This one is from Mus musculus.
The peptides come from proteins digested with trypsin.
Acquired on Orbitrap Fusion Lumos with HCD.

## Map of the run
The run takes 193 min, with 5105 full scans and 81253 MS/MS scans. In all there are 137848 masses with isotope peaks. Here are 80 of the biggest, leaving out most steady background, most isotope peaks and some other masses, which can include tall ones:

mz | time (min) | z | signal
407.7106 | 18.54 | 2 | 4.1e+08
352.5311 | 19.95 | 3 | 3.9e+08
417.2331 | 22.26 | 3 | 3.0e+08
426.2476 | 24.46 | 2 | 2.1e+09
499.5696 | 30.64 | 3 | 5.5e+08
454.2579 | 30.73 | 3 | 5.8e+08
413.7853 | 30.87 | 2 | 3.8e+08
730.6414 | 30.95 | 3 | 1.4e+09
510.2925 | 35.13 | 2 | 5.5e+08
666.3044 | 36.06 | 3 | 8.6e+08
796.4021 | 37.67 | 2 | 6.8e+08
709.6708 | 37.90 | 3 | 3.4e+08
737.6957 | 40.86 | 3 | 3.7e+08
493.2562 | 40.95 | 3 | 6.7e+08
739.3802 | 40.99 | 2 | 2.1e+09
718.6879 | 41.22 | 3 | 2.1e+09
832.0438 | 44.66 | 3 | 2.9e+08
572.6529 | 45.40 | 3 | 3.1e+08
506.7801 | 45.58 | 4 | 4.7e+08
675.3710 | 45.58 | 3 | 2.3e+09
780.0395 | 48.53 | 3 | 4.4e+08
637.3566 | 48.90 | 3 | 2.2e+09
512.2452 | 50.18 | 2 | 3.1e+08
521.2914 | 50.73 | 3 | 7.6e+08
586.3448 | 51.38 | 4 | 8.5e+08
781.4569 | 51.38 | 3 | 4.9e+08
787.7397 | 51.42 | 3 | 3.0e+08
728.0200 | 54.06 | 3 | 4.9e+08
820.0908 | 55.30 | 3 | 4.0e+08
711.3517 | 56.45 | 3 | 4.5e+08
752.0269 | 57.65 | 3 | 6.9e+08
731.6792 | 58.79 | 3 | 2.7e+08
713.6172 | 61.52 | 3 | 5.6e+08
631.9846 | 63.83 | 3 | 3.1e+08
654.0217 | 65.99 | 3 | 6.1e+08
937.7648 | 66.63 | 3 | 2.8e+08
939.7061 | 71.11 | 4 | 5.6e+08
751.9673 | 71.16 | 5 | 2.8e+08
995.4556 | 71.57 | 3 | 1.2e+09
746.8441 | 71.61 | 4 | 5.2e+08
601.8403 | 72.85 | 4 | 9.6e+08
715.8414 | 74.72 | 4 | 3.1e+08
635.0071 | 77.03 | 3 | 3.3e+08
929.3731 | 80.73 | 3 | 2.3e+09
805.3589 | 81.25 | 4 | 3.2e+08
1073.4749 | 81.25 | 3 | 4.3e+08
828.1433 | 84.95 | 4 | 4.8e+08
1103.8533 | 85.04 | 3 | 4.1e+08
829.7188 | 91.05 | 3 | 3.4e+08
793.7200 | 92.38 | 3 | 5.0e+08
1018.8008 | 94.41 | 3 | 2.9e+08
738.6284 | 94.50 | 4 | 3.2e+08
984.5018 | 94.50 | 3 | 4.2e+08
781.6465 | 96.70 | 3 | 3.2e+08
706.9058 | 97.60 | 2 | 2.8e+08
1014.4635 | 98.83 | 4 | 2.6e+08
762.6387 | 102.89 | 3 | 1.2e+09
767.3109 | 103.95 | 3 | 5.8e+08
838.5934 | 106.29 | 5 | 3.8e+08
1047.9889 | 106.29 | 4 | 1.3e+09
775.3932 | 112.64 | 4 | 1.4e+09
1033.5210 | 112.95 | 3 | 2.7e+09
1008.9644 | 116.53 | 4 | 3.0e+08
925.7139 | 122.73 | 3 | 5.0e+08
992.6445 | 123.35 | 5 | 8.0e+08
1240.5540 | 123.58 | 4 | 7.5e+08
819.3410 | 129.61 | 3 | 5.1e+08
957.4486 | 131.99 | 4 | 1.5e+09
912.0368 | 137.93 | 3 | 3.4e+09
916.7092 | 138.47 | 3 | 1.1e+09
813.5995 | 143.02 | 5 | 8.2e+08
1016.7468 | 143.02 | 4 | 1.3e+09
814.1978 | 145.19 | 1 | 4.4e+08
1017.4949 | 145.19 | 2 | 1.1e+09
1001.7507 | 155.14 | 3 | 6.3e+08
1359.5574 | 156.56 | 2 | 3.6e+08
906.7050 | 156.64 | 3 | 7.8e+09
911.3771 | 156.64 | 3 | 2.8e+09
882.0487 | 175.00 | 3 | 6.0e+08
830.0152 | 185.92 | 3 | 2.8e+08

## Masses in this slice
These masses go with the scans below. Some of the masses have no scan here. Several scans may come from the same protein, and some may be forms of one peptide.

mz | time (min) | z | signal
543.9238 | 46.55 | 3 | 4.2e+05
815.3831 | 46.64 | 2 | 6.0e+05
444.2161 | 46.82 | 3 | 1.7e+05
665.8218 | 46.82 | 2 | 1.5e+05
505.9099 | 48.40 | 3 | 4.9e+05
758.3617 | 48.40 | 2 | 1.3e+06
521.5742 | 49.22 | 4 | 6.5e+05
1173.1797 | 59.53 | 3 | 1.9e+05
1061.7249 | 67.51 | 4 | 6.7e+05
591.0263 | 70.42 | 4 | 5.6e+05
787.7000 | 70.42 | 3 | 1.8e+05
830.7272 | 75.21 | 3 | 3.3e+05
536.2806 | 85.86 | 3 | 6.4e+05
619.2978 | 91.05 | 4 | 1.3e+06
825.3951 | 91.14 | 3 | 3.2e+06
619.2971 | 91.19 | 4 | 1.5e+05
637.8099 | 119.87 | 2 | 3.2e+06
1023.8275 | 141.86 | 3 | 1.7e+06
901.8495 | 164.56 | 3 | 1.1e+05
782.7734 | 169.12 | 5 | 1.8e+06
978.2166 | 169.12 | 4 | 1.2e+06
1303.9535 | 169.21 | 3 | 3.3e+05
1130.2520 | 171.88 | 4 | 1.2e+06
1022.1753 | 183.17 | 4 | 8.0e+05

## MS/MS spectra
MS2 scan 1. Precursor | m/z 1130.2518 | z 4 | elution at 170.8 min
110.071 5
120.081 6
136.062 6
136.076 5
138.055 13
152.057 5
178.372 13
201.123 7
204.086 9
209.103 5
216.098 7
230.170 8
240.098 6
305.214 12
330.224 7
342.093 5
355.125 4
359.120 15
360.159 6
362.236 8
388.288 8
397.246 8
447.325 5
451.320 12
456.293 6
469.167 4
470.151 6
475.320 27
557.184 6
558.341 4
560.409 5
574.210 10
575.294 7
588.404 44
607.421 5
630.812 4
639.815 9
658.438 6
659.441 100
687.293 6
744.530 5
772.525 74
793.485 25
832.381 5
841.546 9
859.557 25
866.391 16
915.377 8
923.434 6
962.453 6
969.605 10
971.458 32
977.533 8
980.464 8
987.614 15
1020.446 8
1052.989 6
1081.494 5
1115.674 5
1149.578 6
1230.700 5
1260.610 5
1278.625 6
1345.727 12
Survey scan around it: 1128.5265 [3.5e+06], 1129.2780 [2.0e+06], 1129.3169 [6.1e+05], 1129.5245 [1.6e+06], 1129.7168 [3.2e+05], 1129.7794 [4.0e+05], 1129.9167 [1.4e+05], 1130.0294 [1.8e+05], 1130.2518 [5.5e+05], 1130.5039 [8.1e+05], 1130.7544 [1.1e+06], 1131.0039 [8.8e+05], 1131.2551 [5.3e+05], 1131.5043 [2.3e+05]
Annotation:
- 659.441: b4+
- 772.525: b5+
- 588.404: b3+
- 475.320: b2+
- 859.557: b6+
- 793.485: y4+
- 987.614: b7+
- 359.120: internal QDD
- 451.320: y1+
- 1345.727: b10+
- 305.214: intact tag
- 969.605: b7-H2O+
- 639.815: y9-H3PO4++
- 841.546: b6-H2O+
- 362.236: b1+
- 977.533: y6-H3PO4+
- 397.246: y4++
- 216.098: internal SQ
- 575.294: y8-H3PO4++
- 201.123: internal LS
- 1278.625: y9-H3PO4+
- 1149.578: y8-H3PO4+
- 360.159: internal DLM
- 1115.674: b8+
- 447.325: a2+
- 1230.700: b9+
- 136.076: immonium Y
- 744.530: a5+
- 607.421: y2+
- 560.409: a3+
Shortlist:
* (+304.21)-GLLALSQQDDLMDLTSNYPLS(+79.97)AS(+79.97)EDEGDS(+79.97)DGERK(+304.21) | 15%
* (+304.21)-GLLALSQQDDLMDLTS(+79.97)NYPLSAS(+79.97)EDEGDS(+79.97)DGERK(+304.21) | 15%
* (+304.21)-GLLALSQQDDLMDLTS(+79.97)NYPLS(+79.97)ASEDEGDS(+79.97)DGERK(+304.21) | 15%
* (+304.21)-GLLALSQQDDLMDLT(+79.97)SNYPLSAS(+79.97)EDEGDS(+79.97)DGERK(+304.21) | 5%
* something else | 50%
The peaks do not settle the modification site.
From: U3 small nucleolar RNA-associated protein 14 homolog A (Utp14a, Q640M1), if the peptide is right

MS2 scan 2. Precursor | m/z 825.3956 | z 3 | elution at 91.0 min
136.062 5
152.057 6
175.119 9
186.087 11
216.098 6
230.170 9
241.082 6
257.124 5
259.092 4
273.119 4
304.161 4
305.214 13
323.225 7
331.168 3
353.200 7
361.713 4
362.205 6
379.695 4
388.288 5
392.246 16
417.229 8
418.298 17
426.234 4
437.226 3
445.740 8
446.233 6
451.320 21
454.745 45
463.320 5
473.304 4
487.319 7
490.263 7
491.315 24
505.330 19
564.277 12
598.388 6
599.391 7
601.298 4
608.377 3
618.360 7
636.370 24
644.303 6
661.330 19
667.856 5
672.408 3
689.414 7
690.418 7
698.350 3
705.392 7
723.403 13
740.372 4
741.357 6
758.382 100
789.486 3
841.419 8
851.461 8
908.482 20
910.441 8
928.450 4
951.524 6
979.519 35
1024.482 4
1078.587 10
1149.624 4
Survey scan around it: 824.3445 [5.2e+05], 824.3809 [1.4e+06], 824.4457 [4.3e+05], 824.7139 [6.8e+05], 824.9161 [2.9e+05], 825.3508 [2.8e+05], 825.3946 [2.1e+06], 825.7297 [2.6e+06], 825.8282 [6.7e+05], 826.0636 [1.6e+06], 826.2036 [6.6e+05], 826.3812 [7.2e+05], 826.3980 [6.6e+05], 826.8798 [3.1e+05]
Annotation:
- 758.382: y6+
- 979.519: b7+
- 636.370: b3+
- 908.482: b6+
- 661.330: y5+
- 505.330: b2+
- 418.298: b1+
- 723.403: b4+
- 305.214: intact tag
- 564.277: y4+
- 186.087: internal QG
- 1078.587: b8+
- 175.119: y1+
- 851.461: b5+
- 841.419: y7-H3PO4+
- 705.392: b4-H2O+
- 487.319: b2-H2O+
- 618.360: b3-H2O+
- 951.524: a7+
- 216.098: internal SQ
- 741.357: y6-NH3+
- 644.303: y5-NH3+
- 257.124: internal QGA
- 379.695: y6++
- 740.372: y6-H2O+
- 273.119: internal SQG
- 1149.624: b9+
- 304.161: y2+
- 928.450: y8-H3PO4+
- 331.168: y5++
- 608.377: a3+
Shortlist:
* (+304.21)-LSMSQGAVANANST(+79.97)PPPYER | 90%
* (+304.21)-LSMSQGAVANANS(+79.97)TPPPYER | 10%
The peaks do not settle the modification site.
From: RNA-binding protein 14 (Rbm14, Q8C2Q3)

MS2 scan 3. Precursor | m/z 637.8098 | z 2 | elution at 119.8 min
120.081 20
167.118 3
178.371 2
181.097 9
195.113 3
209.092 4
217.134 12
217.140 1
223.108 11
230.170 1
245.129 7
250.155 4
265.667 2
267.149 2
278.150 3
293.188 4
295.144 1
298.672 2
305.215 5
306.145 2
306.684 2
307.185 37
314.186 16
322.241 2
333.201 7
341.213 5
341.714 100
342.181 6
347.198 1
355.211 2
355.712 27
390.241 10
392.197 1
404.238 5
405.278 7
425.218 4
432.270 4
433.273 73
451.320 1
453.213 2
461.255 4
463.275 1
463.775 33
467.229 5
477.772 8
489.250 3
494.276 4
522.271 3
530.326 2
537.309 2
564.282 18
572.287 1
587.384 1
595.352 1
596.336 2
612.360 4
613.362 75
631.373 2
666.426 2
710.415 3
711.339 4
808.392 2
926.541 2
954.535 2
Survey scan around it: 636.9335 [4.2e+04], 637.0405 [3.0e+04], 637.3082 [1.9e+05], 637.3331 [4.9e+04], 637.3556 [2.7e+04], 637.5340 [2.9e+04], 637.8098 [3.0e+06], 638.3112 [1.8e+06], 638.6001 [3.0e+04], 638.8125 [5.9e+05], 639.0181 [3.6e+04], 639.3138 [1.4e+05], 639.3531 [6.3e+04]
Annotation:
- 613.362: b3-H3PO4+
- 433.273: b1+
- 120.081: immonium F
- 564.282: y5+
- 223.108: y2+
- 405.278: a1+
- 342.181: internal PPF
- 305.215: intact tag
- 467.229: y4+
- 711.339: b3+
- 710.415: b4-H3PO4+
- 489.250: internal PPFF
- 954.535: b6-H3PO4+
- 530.326: b2+
- 808.392: b4+
- 392.197: internal PFF
Shortlist:
* (+304.21)-QPT(+79.97)PPFFG | 99%
From: RNA-binding protein 14 (Rbm14, Q8C2Q3)

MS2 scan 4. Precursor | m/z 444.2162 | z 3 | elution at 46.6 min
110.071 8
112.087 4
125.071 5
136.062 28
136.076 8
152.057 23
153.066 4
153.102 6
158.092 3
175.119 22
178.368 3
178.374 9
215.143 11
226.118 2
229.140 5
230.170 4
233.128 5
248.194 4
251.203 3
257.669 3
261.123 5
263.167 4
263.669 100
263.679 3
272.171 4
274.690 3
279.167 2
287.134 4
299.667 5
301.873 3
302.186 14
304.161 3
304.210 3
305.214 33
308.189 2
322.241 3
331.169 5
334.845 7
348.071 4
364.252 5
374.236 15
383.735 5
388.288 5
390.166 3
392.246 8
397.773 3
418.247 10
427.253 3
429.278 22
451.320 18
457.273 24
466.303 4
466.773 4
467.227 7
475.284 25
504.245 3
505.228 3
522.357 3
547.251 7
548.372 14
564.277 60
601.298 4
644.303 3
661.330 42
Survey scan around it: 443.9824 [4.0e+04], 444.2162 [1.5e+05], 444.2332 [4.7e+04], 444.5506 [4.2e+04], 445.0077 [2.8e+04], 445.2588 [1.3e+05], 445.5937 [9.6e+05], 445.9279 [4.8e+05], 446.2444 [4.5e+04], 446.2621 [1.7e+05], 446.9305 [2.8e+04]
Relative to scan 2, this peptide measures about 1143.54 Da lighter. Recurring here: scan 2's y1+, y2+, y4+, y5+ and y5++.
Annotation:
- 564.277: y4+
- 661.330: y5+
- 305.214: intact tag
- 475.284: b2-H3PO4+
- 175.119: y1+
- 392.246: b1+
- 136.076: immonium Y
- 547.251: y4-NH3+
- 467.227: y3+
- 331.169: y5++
- 364.252: a1+
- 112.087: immonium R-NH3
- 287.134: y2-NH3+
- 390.166: internal PYE
- 158.092: y1-NH3+
- 304.161: y2+
- 644.303: y5-NH3+
Shortlist:
* (+304.21)-ST(+79.97)PPPYER | 90%
* (+304.21)-S(+79.97)TPPPYER | 10%
The peaks do not settle the modification site.
From: RNA-binding protein 14 (Rbm14, Q8C2Q3)

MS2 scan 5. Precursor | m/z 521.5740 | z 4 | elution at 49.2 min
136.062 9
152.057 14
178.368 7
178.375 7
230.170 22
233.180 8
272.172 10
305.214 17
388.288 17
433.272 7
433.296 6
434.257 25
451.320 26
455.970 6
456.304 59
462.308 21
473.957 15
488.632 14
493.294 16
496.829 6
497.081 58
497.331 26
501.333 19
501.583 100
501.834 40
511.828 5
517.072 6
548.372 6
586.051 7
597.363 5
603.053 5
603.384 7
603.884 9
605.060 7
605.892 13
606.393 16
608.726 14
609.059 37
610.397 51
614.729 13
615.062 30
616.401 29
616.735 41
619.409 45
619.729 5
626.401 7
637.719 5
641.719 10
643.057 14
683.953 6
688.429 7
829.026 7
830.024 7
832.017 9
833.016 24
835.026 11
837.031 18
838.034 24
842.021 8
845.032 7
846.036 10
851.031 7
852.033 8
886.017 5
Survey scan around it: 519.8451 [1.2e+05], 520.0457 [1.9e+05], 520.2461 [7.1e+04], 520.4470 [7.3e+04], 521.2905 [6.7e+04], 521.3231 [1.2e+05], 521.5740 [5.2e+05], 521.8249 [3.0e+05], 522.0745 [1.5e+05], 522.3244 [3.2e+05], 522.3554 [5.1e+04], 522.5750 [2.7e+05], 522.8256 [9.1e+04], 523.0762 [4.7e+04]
Annotation:
- 497.081: precursor-H3PO4++++
- 619.409: y3+
- 451.320: y1+
- 497.331: precursor-H3PO4++++ isotope
- 305.214: intact tag
- 688.429: y4-H3PO4+
- 433.272: b1+
- 433.296: b2++
- 683.953: b4-H3PO4++
- 517.072: precursor-H2O++++
Shortlist:
* (+304.21)-QK(+304.21)K(+304.21)S(+79.97)PAK(+304.21) | 70%
* something else | 30%
From: U3 small nucleolar RNA-associated protein 14 homolog A (Utp14a, Q640M1), if the peptide is right

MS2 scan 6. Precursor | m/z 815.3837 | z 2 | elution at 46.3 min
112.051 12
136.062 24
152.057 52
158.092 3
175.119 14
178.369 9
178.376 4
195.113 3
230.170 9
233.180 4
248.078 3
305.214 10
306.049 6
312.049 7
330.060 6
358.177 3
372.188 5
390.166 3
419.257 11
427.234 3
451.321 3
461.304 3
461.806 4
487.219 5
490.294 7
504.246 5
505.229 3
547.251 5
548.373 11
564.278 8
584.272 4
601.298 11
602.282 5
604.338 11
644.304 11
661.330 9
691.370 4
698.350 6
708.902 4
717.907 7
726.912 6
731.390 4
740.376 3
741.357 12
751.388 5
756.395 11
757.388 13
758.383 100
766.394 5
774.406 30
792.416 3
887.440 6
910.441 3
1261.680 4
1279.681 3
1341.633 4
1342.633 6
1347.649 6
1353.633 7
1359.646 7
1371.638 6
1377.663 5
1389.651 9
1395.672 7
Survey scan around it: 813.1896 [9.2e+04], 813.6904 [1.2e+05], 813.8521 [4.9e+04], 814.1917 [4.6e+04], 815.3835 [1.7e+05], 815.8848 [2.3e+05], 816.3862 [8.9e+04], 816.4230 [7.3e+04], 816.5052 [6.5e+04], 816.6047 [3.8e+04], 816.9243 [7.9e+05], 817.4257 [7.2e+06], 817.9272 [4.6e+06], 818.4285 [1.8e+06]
Compared with scan 4, this peptide measures about 299.13 Da heavier. Recurring here: that scan's y1+, y4+ and y5+. Shifted by that mass: scan 4's b1+ to 691.370 (b4+ here).
Annotation:
- 758.383: y6+
- 774.406: b5-H3PO4+
- 175.119: y1+
- 741.357: y6-NH3+
- 419.257: b1+
- 604.338: b3+
- 644.304: y5-NH3+
- 305.214: intact tag
- 661.330: y5+
- 564.278: y4+
- 490.294: b2+
- 766.394: precursor-H3PO4++
- 487.219: internal PPYE
- 547.251: y4-NH3+
- 584.272: internal PPPYE
- 691.370: b4+
- 740.376: y6-H2O+
- 390.166: internal PYE
- 158.092: y1-NH3+
- 358.177: internal PPY
Shortlist:
* (+304.21)-NANST(+79.97)PPPYER | 98%
From: RNA-binding protein 14 (Rbm14, Q8C2Q3)

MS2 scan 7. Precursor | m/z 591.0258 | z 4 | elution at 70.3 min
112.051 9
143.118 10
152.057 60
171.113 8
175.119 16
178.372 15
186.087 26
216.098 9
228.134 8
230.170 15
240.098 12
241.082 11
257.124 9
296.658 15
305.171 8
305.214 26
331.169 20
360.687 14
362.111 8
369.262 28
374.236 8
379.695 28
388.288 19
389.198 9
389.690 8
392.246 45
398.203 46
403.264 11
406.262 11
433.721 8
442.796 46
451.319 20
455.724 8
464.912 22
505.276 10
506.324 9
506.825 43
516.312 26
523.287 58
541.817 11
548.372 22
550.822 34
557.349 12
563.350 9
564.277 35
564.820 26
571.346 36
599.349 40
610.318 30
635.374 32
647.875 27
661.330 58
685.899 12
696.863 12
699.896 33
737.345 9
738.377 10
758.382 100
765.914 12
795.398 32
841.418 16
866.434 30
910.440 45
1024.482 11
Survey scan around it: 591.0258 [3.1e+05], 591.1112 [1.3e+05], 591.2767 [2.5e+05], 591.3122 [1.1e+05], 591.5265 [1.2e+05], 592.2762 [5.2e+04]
Compared with scan 2, the neutral mass is about 113.09 Da lighter. The peaks in common include that scan's y1+, y4+, y5+, y5++, y6+ and y6++. Moved by the same mass: scan 2's b2+ to 392.246 (b1+ here), b3+ to 523.287 (b2+ here), b4+ to 610.318 (b3+ here), b5+ to 738.377 (b4+ here), b6+ to 795.398 (b5+ here).
Annotation:
- 758.382: y6+
- 661.330: y5+
- 523.287: b2+
- 392.246: b1+
- 564.277: y4+
- 795.398: b5+
- 866.434: b6+
- 610.318: b3+
- 379.695: y6++
- 305.214: intact tag
- 331.169: y5++
- 841.418: y7-H3PO4+
- 175.119: y1+
- 505.276: b2-H2O+
- 738.377: b4+
- 257.124: internal QGA
- 228.134: internal GAV
Shortlist:
* (+304.21)-SMSQGAVANANST(+79.97)PPPYER | 90%
* (+304.21)-SMSQGAVANANS(+79.97)TPPPYER | 10%
The peaks do not settle the modification site.
From: RNA-binding protein 14 (Rbm14, Q8C2Q3)

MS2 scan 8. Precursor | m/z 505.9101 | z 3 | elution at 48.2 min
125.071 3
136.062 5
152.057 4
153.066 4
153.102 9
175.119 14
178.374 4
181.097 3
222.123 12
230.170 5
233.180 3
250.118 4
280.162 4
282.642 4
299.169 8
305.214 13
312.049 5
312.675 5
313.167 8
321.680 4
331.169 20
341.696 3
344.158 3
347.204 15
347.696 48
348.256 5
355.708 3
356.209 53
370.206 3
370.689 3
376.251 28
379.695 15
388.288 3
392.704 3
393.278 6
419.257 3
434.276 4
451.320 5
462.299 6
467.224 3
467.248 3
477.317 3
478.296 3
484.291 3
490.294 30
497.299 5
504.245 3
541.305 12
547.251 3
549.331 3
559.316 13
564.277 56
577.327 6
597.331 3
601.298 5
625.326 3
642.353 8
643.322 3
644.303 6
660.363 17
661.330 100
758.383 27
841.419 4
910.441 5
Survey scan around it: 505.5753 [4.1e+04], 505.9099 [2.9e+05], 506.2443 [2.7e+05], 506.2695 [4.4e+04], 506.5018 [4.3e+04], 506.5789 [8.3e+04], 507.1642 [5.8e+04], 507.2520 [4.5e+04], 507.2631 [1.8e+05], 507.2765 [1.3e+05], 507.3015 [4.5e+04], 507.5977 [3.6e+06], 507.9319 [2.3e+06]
Compared with scan 6, the neutral mass is about 114.04 Da lighter. The peaks in common include scan 6's y1+, y4+, y5+ and y6+. Shifted by that mass: scan 6's b2+ to 376.251 (b1+ here), b3+ to 490.294 (b2+ here), b4+ to 577.327 (b3+ here).
Annotation:
- 661.330: y5+
- 564.277: y4+
- 490.294: b2+
- 376.251: b1+
- 758.383: y6+
- 331.169: y5++
- 660.363: b4-H3PO4+
- 379.695: y6++
- 175.119: y1+
- 559.316: b3-H2O+
- 305.214: intact tag
- 644.303: y5-NH3+
- 577.327: b3+
- 462.299: a2+
- 348.256: a1+
- 841.419: y7-H3PO4+
- 282.642: y4++
- 467.224: y3+
- 643.322: y5-H2O+
- 547.251: y4-NH3+
- 549.331: a3+
- 370.689: y6-H2O++
Shortlist:
* (+304.21)-ANST(+79.97)PPPYER | 90%
* (+304.21)-ANS(+79.97)TPPPYER | 10%
The peaks do not settle the modification site.
From: RNA-binding protein 14 (Rbm14, Q8C2Q3)

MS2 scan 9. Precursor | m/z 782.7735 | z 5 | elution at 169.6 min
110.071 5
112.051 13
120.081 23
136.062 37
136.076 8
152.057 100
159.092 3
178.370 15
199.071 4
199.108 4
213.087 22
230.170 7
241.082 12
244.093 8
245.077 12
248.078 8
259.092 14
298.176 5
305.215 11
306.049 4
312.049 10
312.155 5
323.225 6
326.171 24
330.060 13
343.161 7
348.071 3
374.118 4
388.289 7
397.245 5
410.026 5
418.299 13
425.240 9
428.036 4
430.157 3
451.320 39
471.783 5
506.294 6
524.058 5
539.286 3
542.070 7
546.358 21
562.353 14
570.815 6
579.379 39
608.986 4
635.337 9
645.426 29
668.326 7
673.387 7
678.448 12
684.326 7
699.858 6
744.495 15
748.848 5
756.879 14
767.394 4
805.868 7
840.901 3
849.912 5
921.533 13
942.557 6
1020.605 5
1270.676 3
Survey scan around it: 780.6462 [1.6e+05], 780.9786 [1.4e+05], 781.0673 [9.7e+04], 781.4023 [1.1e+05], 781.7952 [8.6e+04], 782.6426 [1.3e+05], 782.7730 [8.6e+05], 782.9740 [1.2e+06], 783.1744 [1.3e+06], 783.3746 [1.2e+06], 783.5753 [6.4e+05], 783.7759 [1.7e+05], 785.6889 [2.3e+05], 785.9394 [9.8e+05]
Annotation:
- 451.320: y1+
- 579.379: y2+
- 645.426: b3+
- 326.171: internal PDI
- 546.358: b2+
- 744.495: b4+
- 562.353: y2-NH3+
- 921.533: y5+
- 418.299: b1+
- 678.448: y3+
- 305.215: intact tag
- 425.240: internal LVPD
- 244.093: internal EGG
- 668.326: internal PDIVNE
- 673.387: y9++
- 343.161: internal VNE
- 942.557: b6-H3PO4+
- 1020.605: y6+
- 312.155: internal VPD
- 374.118: internal DEE
- 539.286: internal PDIVN
Shortlist:
* (+304.21)-LQVVS(+79.97)ES(+79.97)EEEGGADEEEALVPDIVNEVQK(+304.21) | 90%
From: U3 small nucleolar RNA-associated protein 14 homolog A (Utp14a, Q640M1)

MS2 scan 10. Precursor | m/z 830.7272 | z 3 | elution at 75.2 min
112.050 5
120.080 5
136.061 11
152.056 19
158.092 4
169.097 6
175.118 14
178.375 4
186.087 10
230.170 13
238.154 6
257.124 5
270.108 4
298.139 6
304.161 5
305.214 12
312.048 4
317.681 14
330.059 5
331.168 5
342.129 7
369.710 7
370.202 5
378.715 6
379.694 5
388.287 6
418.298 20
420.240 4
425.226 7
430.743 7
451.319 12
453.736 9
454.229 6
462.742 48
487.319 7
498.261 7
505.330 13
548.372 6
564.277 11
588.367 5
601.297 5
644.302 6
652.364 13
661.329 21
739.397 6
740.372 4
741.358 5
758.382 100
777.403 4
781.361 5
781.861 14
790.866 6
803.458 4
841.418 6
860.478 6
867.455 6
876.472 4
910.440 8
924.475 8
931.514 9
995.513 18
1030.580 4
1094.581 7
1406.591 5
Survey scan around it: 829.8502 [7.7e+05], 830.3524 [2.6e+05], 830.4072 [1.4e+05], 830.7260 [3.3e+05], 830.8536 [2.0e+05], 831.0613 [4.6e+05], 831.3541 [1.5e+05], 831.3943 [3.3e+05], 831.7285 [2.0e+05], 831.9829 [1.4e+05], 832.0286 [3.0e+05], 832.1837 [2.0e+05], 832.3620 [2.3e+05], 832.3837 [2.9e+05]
Compared with scan 2, the neutral mass is about 15.99 Da heavier. Recurring here: scan 2's b2+, y1+, y2+, y4+, y5+, y5++, y6+ and y6++. Shifted by that mass: that scan's b3+ to 652.364, b4+ to 739.397, b5+ to 867.455, b6+ to 924.475, b7+ to 995.513.
Annotation:
- 758.382: y6+
- 661.329: y5+
- 418.298: b1+
- 995.513: b7+
- 175.118: y1+
- 652.364: b3+
- 505.330: b2+
- 305.214: intact tag
- 564.277: y4+
- 186.087: internal QG
- 931.514: b7-CH4SO+
- 924.475: b6+
- 1094.581: b8+
- 487.319: b2-H2O+
- 841.418: y7-H3PO4+
- 739.397: b4+
- 867.455: b5+
- 644.302: y5-NH3+
- 860.478: b6-CH4SO+
- 379.694: y6++
- 304.161: y2+
- 741.358: y6-NH3+
- 331.168: y5++
- 588.367: b3-CH4SO+
- 257.124: internal QGA
- 1030.580: b8-CH4SO+
- 803.458: b5-CH4SO+
- 740.372: y6-H2O+
- 158.092: y1-NH3+
Shortlist:
* (+304.21)-LSM(+15.99)SQGAVANANST(+79.97)PPPYER | 85%
* (+304.21)-LSM(+15.99)SQGAVANANS(+79.97)TPPPYER | 10%
The peaks do not settle the modification site.
From: RNA-binding protein 14 (Rbm14, Q8C2Q3)

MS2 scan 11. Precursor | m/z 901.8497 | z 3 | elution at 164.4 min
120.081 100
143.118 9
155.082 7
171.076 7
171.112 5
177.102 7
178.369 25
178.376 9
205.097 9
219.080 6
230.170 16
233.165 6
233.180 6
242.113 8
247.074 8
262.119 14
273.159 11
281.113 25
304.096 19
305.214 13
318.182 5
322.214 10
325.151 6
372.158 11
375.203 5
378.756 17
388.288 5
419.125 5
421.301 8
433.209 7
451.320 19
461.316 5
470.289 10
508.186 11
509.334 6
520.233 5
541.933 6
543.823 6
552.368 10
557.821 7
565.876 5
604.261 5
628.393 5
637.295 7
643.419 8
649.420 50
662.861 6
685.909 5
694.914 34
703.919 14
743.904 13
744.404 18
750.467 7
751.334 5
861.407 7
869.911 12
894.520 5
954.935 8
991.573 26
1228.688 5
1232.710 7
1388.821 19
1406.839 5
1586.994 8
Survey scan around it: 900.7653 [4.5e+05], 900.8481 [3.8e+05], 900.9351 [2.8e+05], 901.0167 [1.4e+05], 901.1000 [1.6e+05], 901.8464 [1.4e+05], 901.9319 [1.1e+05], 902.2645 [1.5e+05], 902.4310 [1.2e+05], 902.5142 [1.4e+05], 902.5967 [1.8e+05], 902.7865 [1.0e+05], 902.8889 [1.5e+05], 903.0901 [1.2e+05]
Annotation:
- 120.081: immonium F
- 649.420: y3+
- 694.914: b10-H3PO4++
- 991.573: y7+
- 451.320: y1+
- 1388.821: b10-H3PO4+
- 744.404: b10++ isotope
- 378.756: b4-H3PO4++
- 743.904: b10++
- 305.214: intact tag
- 552.368: y2+
- 322.214: b3-H3PO4++
- 143.118: internal LG-CO
- 242.113: internal PGS
- 643.419: b3-H3PO4+
- 750.467: y4+
- 155.082: internal PG
- 557.821: b6++
- 543.823: y8-H2O++
- 318.182: internal FLG
- 171.112: internal LG
- 894.520: y6+
- 461.316: b1+
Shortlist:
* (+304.21)-RLS(+79.97)LLFLGSDIIPGSTPTK(+304.21) | 99%
From: Ral guanine nucleotide dissociation stimulator-like 1 (Rgl1, Q60695)

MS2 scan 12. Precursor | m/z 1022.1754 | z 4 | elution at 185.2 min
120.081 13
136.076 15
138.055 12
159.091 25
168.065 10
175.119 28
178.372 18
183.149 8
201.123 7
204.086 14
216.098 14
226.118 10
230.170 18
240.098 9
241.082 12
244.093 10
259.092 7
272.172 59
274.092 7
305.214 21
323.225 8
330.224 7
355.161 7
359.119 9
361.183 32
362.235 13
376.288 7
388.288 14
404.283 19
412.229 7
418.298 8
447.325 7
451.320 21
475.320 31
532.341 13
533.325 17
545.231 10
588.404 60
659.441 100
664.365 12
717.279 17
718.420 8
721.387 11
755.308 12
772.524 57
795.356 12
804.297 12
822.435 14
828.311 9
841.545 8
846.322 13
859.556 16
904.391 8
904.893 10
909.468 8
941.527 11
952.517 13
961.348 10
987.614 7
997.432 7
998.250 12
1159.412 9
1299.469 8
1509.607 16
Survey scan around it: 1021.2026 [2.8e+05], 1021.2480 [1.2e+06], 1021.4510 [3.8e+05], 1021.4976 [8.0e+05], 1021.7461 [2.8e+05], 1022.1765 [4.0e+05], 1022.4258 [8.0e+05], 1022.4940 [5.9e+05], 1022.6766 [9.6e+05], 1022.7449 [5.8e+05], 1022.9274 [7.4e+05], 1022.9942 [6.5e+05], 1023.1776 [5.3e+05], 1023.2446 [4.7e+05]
Annotation:
- 659.441: b4+
- 588.404: b3+
- 772.524: b5+
- 361.183: y3+
- 475.320: b2+
- 175.119: y1+
- 305.214: intact tag
- 717.279: y7-H3PO4+
- 859.556: b6+
- 136.076: immonium Y
- 216.098: internal SQ
- 362.235: b1+
- 846.322: y8-H3PO4+
- 545.231: y5-H3PO4+
- 244.093: internal QD
- 961.348: y9-H3PO4+
- 359.119: internal QDD
- 841.545: b6-H2O+
- 201.123: internal LS
- 987.614: b7+
- 447.325: a2+
Shortlist:
* (+304.21)-GLLALSQQDDLMDLTSNYPLS(+79.97)AS(+79.97)EDEGDS(+79.97)DGER | 25%
* (+304.21)-GLLALSQQDDLMDLTS(+79.97)NYPLS(+79.97)ASEDEGDS(+79.97)DGER | 10%
* (+304.21)-GLLALSQQDDLMDLTS(+79.97)NYPLSAS(+79.97)EDEGDS(+79.97)DGER | 10%
* (+304.21)-GLLALSQQDDLMDLTSNY(+79.97)PLSAS(+79.97)EDEGDS(+79.97)DGER | 5%
* something else | 50%
The peaks do not settle the modification site.
From: U3 small nucleolar RNA-associated protein 14 homolog A (Utp14a, Q640M1), if the peptide is right

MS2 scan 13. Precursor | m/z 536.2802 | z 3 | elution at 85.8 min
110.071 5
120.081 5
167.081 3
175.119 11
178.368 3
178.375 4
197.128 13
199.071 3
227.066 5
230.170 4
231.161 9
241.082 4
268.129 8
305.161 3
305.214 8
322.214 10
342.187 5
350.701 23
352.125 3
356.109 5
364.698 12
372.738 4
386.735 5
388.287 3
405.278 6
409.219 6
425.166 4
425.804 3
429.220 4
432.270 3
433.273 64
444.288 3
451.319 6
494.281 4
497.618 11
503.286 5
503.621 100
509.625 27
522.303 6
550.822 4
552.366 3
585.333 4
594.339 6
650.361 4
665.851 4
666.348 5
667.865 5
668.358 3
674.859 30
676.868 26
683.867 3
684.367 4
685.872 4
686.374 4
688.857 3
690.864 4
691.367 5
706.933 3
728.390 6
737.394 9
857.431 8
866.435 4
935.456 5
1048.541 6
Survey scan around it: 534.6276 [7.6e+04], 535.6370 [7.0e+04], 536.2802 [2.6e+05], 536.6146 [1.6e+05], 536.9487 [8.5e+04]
Annotation:
- 503.621: precursor-H3PO4+++
- 175.119: y1+
- 322.214: b3-H3PO4++
- 737.394: y6+
- 231.161: b1++
- 305.214: intact tag
- 594.339: b8-H3PO4++
- 409.219: y3+
- 522.303: y4+
- 1048.541: y9-H3PO4+
- 386.735: b4-H3PO4++
- 120.081: immonium F
- 935.456: y8-H3PO4+
- 650.361: y5+
- 494.281: b6-H3PO4++
- 550.822: b7-H3PO4++
- 866.435: y7+
- 305.161: y2-NH3+
Shortlist:
* (+304.21)-RLS(+79.97)ESQLSFR | 99%
From: RNA-binding protein 14 (Rbm14, Q8C2Q3)

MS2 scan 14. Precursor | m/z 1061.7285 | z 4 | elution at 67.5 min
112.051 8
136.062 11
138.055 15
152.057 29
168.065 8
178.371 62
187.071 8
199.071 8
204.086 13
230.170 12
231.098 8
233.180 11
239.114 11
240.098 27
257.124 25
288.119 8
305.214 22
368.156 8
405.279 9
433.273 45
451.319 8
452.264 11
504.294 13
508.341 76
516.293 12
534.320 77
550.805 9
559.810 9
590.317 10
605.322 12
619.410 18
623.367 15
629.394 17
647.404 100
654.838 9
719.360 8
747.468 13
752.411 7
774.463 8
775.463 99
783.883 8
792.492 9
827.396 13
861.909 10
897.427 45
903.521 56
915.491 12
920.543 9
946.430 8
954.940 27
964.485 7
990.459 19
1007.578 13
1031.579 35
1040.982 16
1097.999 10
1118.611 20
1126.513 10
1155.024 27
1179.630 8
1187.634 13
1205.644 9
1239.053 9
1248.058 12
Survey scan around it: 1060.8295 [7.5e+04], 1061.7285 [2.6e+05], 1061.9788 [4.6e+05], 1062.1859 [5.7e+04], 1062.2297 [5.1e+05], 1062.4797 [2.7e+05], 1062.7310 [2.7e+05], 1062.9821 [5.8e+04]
Annotation:
- 647.404: b3+
- 775.463: b4+
- 534.320: b2+
- 508.341: y2+
- 903.521: b5+
- 897.427: y14-H3PO4++
- 433.273: b1+
- 1031.579: b6+
- 1155.024: y20-H3PO4++
- 954.940: y15-H3PO4++
- 257.124: internal QQ
- 305.214: intact tag
- 1118.611: b7+
- 990.459: y16-H3PO4++
- 619.410: a3+
- 629.394: b3-H2O+
- 1040.982: y17-H3PO4++
- 623.367: y3+
- 747.468: a4+
- 827.396: y12++
- 504.294: y6++
- 1007.578: y6+
- 1187.634: b8-H2O+
- 1248.058: y22-H3PO4++
- 1097.999: y18-H3PO4++
- 1126.513: y19-H3PO4++
- 861.909: y13-H3PO4++
- 590.317: y8++
- 654.838: y9++
- 1205.644: b8+
- 405.279: a1+
- 783.883: y11++
- 231.098: internal ET
- 451.319: y1+
- 719.360: y10++
- 187.071: internal EG
- 288.119: internal TEG
- 1179.630: y8+
- 752.411: y4+
Shortlist:
* (+304.21)-QTIQQQSSSETEGEGGNTADAS(+79.97)SEEEGDRVEDGK(+304.21) | 90%
* (+304.21)-QTIQQQSSSETEGEGGNTADASS(+79.97)EEEGDRVEDGK(+304.21) | 5%
The peaks do not settle the modification site.
From: Hepatoma-derived growth factor-related protein 3 (Hdgfl3, Q9JMG7)

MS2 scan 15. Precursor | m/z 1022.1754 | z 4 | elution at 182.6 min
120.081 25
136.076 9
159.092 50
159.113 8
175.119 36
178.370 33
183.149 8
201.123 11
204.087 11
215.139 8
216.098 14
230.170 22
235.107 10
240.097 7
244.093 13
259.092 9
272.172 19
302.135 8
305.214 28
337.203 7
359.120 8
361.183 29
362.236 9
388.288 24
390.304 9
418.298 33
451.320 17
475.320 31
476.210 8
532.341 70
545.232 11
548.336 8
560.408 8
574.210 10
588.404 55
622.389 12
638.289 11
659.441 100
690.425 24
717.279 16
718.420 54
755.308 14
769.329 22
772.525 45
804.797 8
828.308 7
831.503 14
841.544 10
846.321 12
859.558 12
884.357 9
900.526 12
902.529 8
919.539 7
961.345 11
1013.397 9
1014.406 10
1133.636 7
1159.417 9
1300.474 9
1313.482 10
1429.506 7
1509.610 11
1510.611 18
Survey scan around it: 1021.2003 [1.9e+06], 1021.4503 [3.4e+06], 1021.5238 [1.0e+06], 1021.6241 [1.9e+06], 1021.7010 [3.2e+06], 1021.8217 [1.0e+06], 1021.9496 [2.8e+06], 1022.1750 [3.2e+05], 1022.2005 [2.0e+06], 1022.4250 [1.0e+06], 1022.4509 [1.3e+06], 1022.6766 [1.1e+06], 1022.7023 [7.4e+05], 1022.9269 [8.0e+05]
Annotation:
- 659.441: b4+
- 588.404: b3+
- 772.525: b5+
- 175.119: y1+
- 475.320: b2+
- 361.183: y3+
- 305.214: intact tag
- 717.279: y7-H3PO4+
- 859.558: b6+
- 846.321: y8-H3PO4+
- 545.232: y5-H3PO4+
- 961.345: y9-H3PO4+
- 841.544: b6-H2O+
- 362.236: b1+
- 136.076: immonium Y
- 359.120: internal QDD
- 476.210: y4+
- 560.408: a3+
Shortlist:
* (+304.21)-GLLALSQQDDLMDLTSNYPLS(+79.97)AS(+79.97)EDEGDS(+79.97)DGER | 25%
* (+304.21)-GLLALSQQDDLMDLTS(+79.97)NYPLS(+79.97)ASEDEGDS(+79.97)DGER | 10%
* (+304.21)-GLLALSQQDDLMDLTS(+79.97)NYPLSAS(+79.97)EDEGDS(+79.97)DGER | 10%
* (+304.21)-GLLALSQQDDLMDLTSNY(+79.97)PLSAS(+79.97)EDEGDS(+79.97)DGER | 5%
* something else | 50%
The peaks do not settle the modification site.
From: U3 small nucleolar RNA-associated protein 14 homolog A (Utp14a, Q640M1), if the peptide is right

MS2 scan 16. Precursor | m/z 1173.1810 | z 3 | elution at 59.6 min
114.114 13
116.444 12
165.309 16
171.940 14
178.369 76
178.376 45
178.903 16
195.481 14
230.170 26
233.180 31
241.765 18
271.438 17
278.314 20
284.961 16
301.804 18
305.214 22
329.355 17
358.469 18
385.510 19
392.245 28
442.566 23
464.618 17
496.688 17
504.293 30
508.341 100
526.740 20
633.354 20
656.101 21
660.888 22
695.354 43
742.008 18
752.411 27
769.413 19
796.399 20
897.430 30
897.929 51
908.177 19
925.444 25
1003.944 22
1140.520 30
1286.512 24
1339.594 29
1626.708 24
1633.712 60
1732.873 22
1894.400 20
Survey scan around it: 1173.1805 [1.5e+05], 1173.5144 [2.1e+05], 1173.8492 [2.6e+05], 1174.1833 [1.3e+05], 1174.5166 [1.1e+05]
Compared with scan 14, this peptide measures about 726.36 Da lighter. Shared peaks include scan 14's y2+, y4+ and y6++. Shifted by that mass: that scan's b7+ to 392.245 (b1+ here).
Annotation:
- 508.341: y2+
- 897.929: y14-H3PO4++ isotope
- 695.354: b4+
- 1140.520: precursor-H3PO4+++
- 897.430: y14-H3PO4++
- 504.293: y6++
- 1339.594: b11+
- 392.245: b1+
- 752.411: y4+
- 925.444: b6+
- 1626.708: b14+
- 305.214: intact tag
- 796.399: b5+
Shortlist:
* (+304.21)-SSSETEGEGGNTADAS(+79.97)SEEEGDRVEDGK(+304.21) | 50%
* (+304.21)-SSSETEGEGGNTADASS(+79.97)EEEGDRVEDGK(+304.21) | 35%
The peaks do not settle the modification site.
From: Hepatoma-derived growth factor-related protein 3 (Hdgfl3, Q9JMG7)

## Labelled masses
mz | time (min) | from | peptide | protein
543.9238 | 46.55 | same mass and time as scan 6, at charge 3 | (+304.21)-NANST(+79.97)PPPYER | Rbm14
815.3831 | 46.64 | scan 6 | (+304.21)-NANST(+79.97)PPPYER | Rbm14
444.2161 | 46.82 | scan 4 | (+304.21)-ST(+79.97)PPPYER (site uncertain) | Rbm14
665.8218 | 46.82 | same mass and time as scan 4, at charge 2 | (+304.21)-ST(+79.97)PPPYER (site uncertain) | Rbm14
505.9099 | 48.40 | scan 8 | (+304.21)-ANST(+79.97)PPPYER (site uncertain) | Rbm14
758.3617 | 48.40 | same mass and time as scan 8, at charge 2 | (+304.21)-ANST(+79.97)PPPYER (site uncertain) | Rbm14
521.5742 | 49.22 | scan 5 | (+304.21)-QK(+304.21)K(+304.21)S(+79.97)PAK(+304.21) (uncertain) | Utp14a, if the peptide is right
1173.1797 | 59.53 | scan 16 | (+304.21)-SSSETEGEGGNTADAS(+79.97)SEEEGDRVEDGK(+304.21) (site uncertain) | Hdgfl3
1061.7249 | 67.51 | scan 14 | (+304.21)-QTIQQQSSSETEGEGGNTADAS(+79.97)SEEEGDRVEDGK(+304.21) (site uncertain) | Hdgfl3
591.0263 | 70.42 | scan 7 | (+304.21)-SMSQGAVANANST(+79.97)PPPYER (site uncertain) | Rbm14
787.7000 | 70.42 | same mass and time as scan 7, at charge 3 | (+304.21)-SMSQGAVANANST(+79.97)PPPYER (site uncertain) | Rbm14
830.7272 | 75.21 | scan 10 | (+304.21)-LSM(+15.99)SQGAVANANST(+79.97)PPPYER (site uncertain) | Rbm14
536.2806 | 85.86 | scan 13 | (+304.21)-RLS(+79.97)ESQLSFR | Rbm14
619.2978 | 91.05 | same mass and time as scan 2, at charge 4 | (+304.21)-LSMSQGAVANANST(+79.97)PPPYER (site uncertain) | Rbm14
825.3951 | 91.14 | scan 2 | (+304.21)-LSMSQGAVANANST(+79.97)PPPYER (site uncertain) | Rbm14
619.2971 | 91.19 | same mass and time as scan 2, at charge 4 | (+304.21)-LSMSQGAVANANST(+79.97)PPPYER (site uncertain) | Rbm14
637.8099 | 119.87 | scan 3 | (+304.21)-QPT(+79.97)PPFFG | Rbm14
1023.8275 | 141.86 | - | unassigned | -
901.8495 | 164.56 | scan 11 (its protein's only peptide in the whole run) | (+304.21)-RLS(+79.97)LLFLGSDIIPGSTPTK(+304.21) | Rgl1 (rests on one peptide)
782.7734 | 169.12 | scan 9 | (+304.21)-LQVVS(+79.97)ES(+79.97)EEEGGADEEEALVPDIVNEVQK(+304.21) | Utp14a
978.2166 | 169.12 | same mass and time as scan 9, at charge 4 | (+304.21)-LQVVS(+79.97)ES(+79.97)EEEGGADEEEALVPDIVNEVQK(+304.21) | Utp14a
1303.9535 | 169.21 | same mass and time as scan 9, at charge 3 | (+304.21)-LQVVS(+79.97)ES(+79.97)EEEGGADEEEALVPDIVNEVQK(+304.21) | Utp14a
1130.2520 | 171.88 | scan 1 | (+304.21)-GLLALSQQDDLMDLTSNYPLS(+79.97)AS(+79.97)EDEGDS(+79.97)DGERK(+304.21) (only a guess) | Utp14a, if the peptide is right
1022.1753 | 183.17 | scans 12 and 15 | (+304.21)-GLLALSQQDDLMDLTSNYPLS(+79.97)AS(+79.97)EDEGDS(+79.97)DGER (only a guess) | Utp14a, if the peptide is right

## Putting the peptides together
- Scans 2, 3, 4, 6, 7, 8, 10 and 13: 7 peptides of RNA-binding protein 14 (Rbm14, Q8C2Q3). These scans cover residues 204-211, 559-578 and 616-625 of its 669 residues.
- Scans 14 and 16: 2 peptides of Hepatoma-derived growth factor-related protein 3 (Hdgfl3, Q9JMG7). These scans cover residues 100-133 of its 202 residues.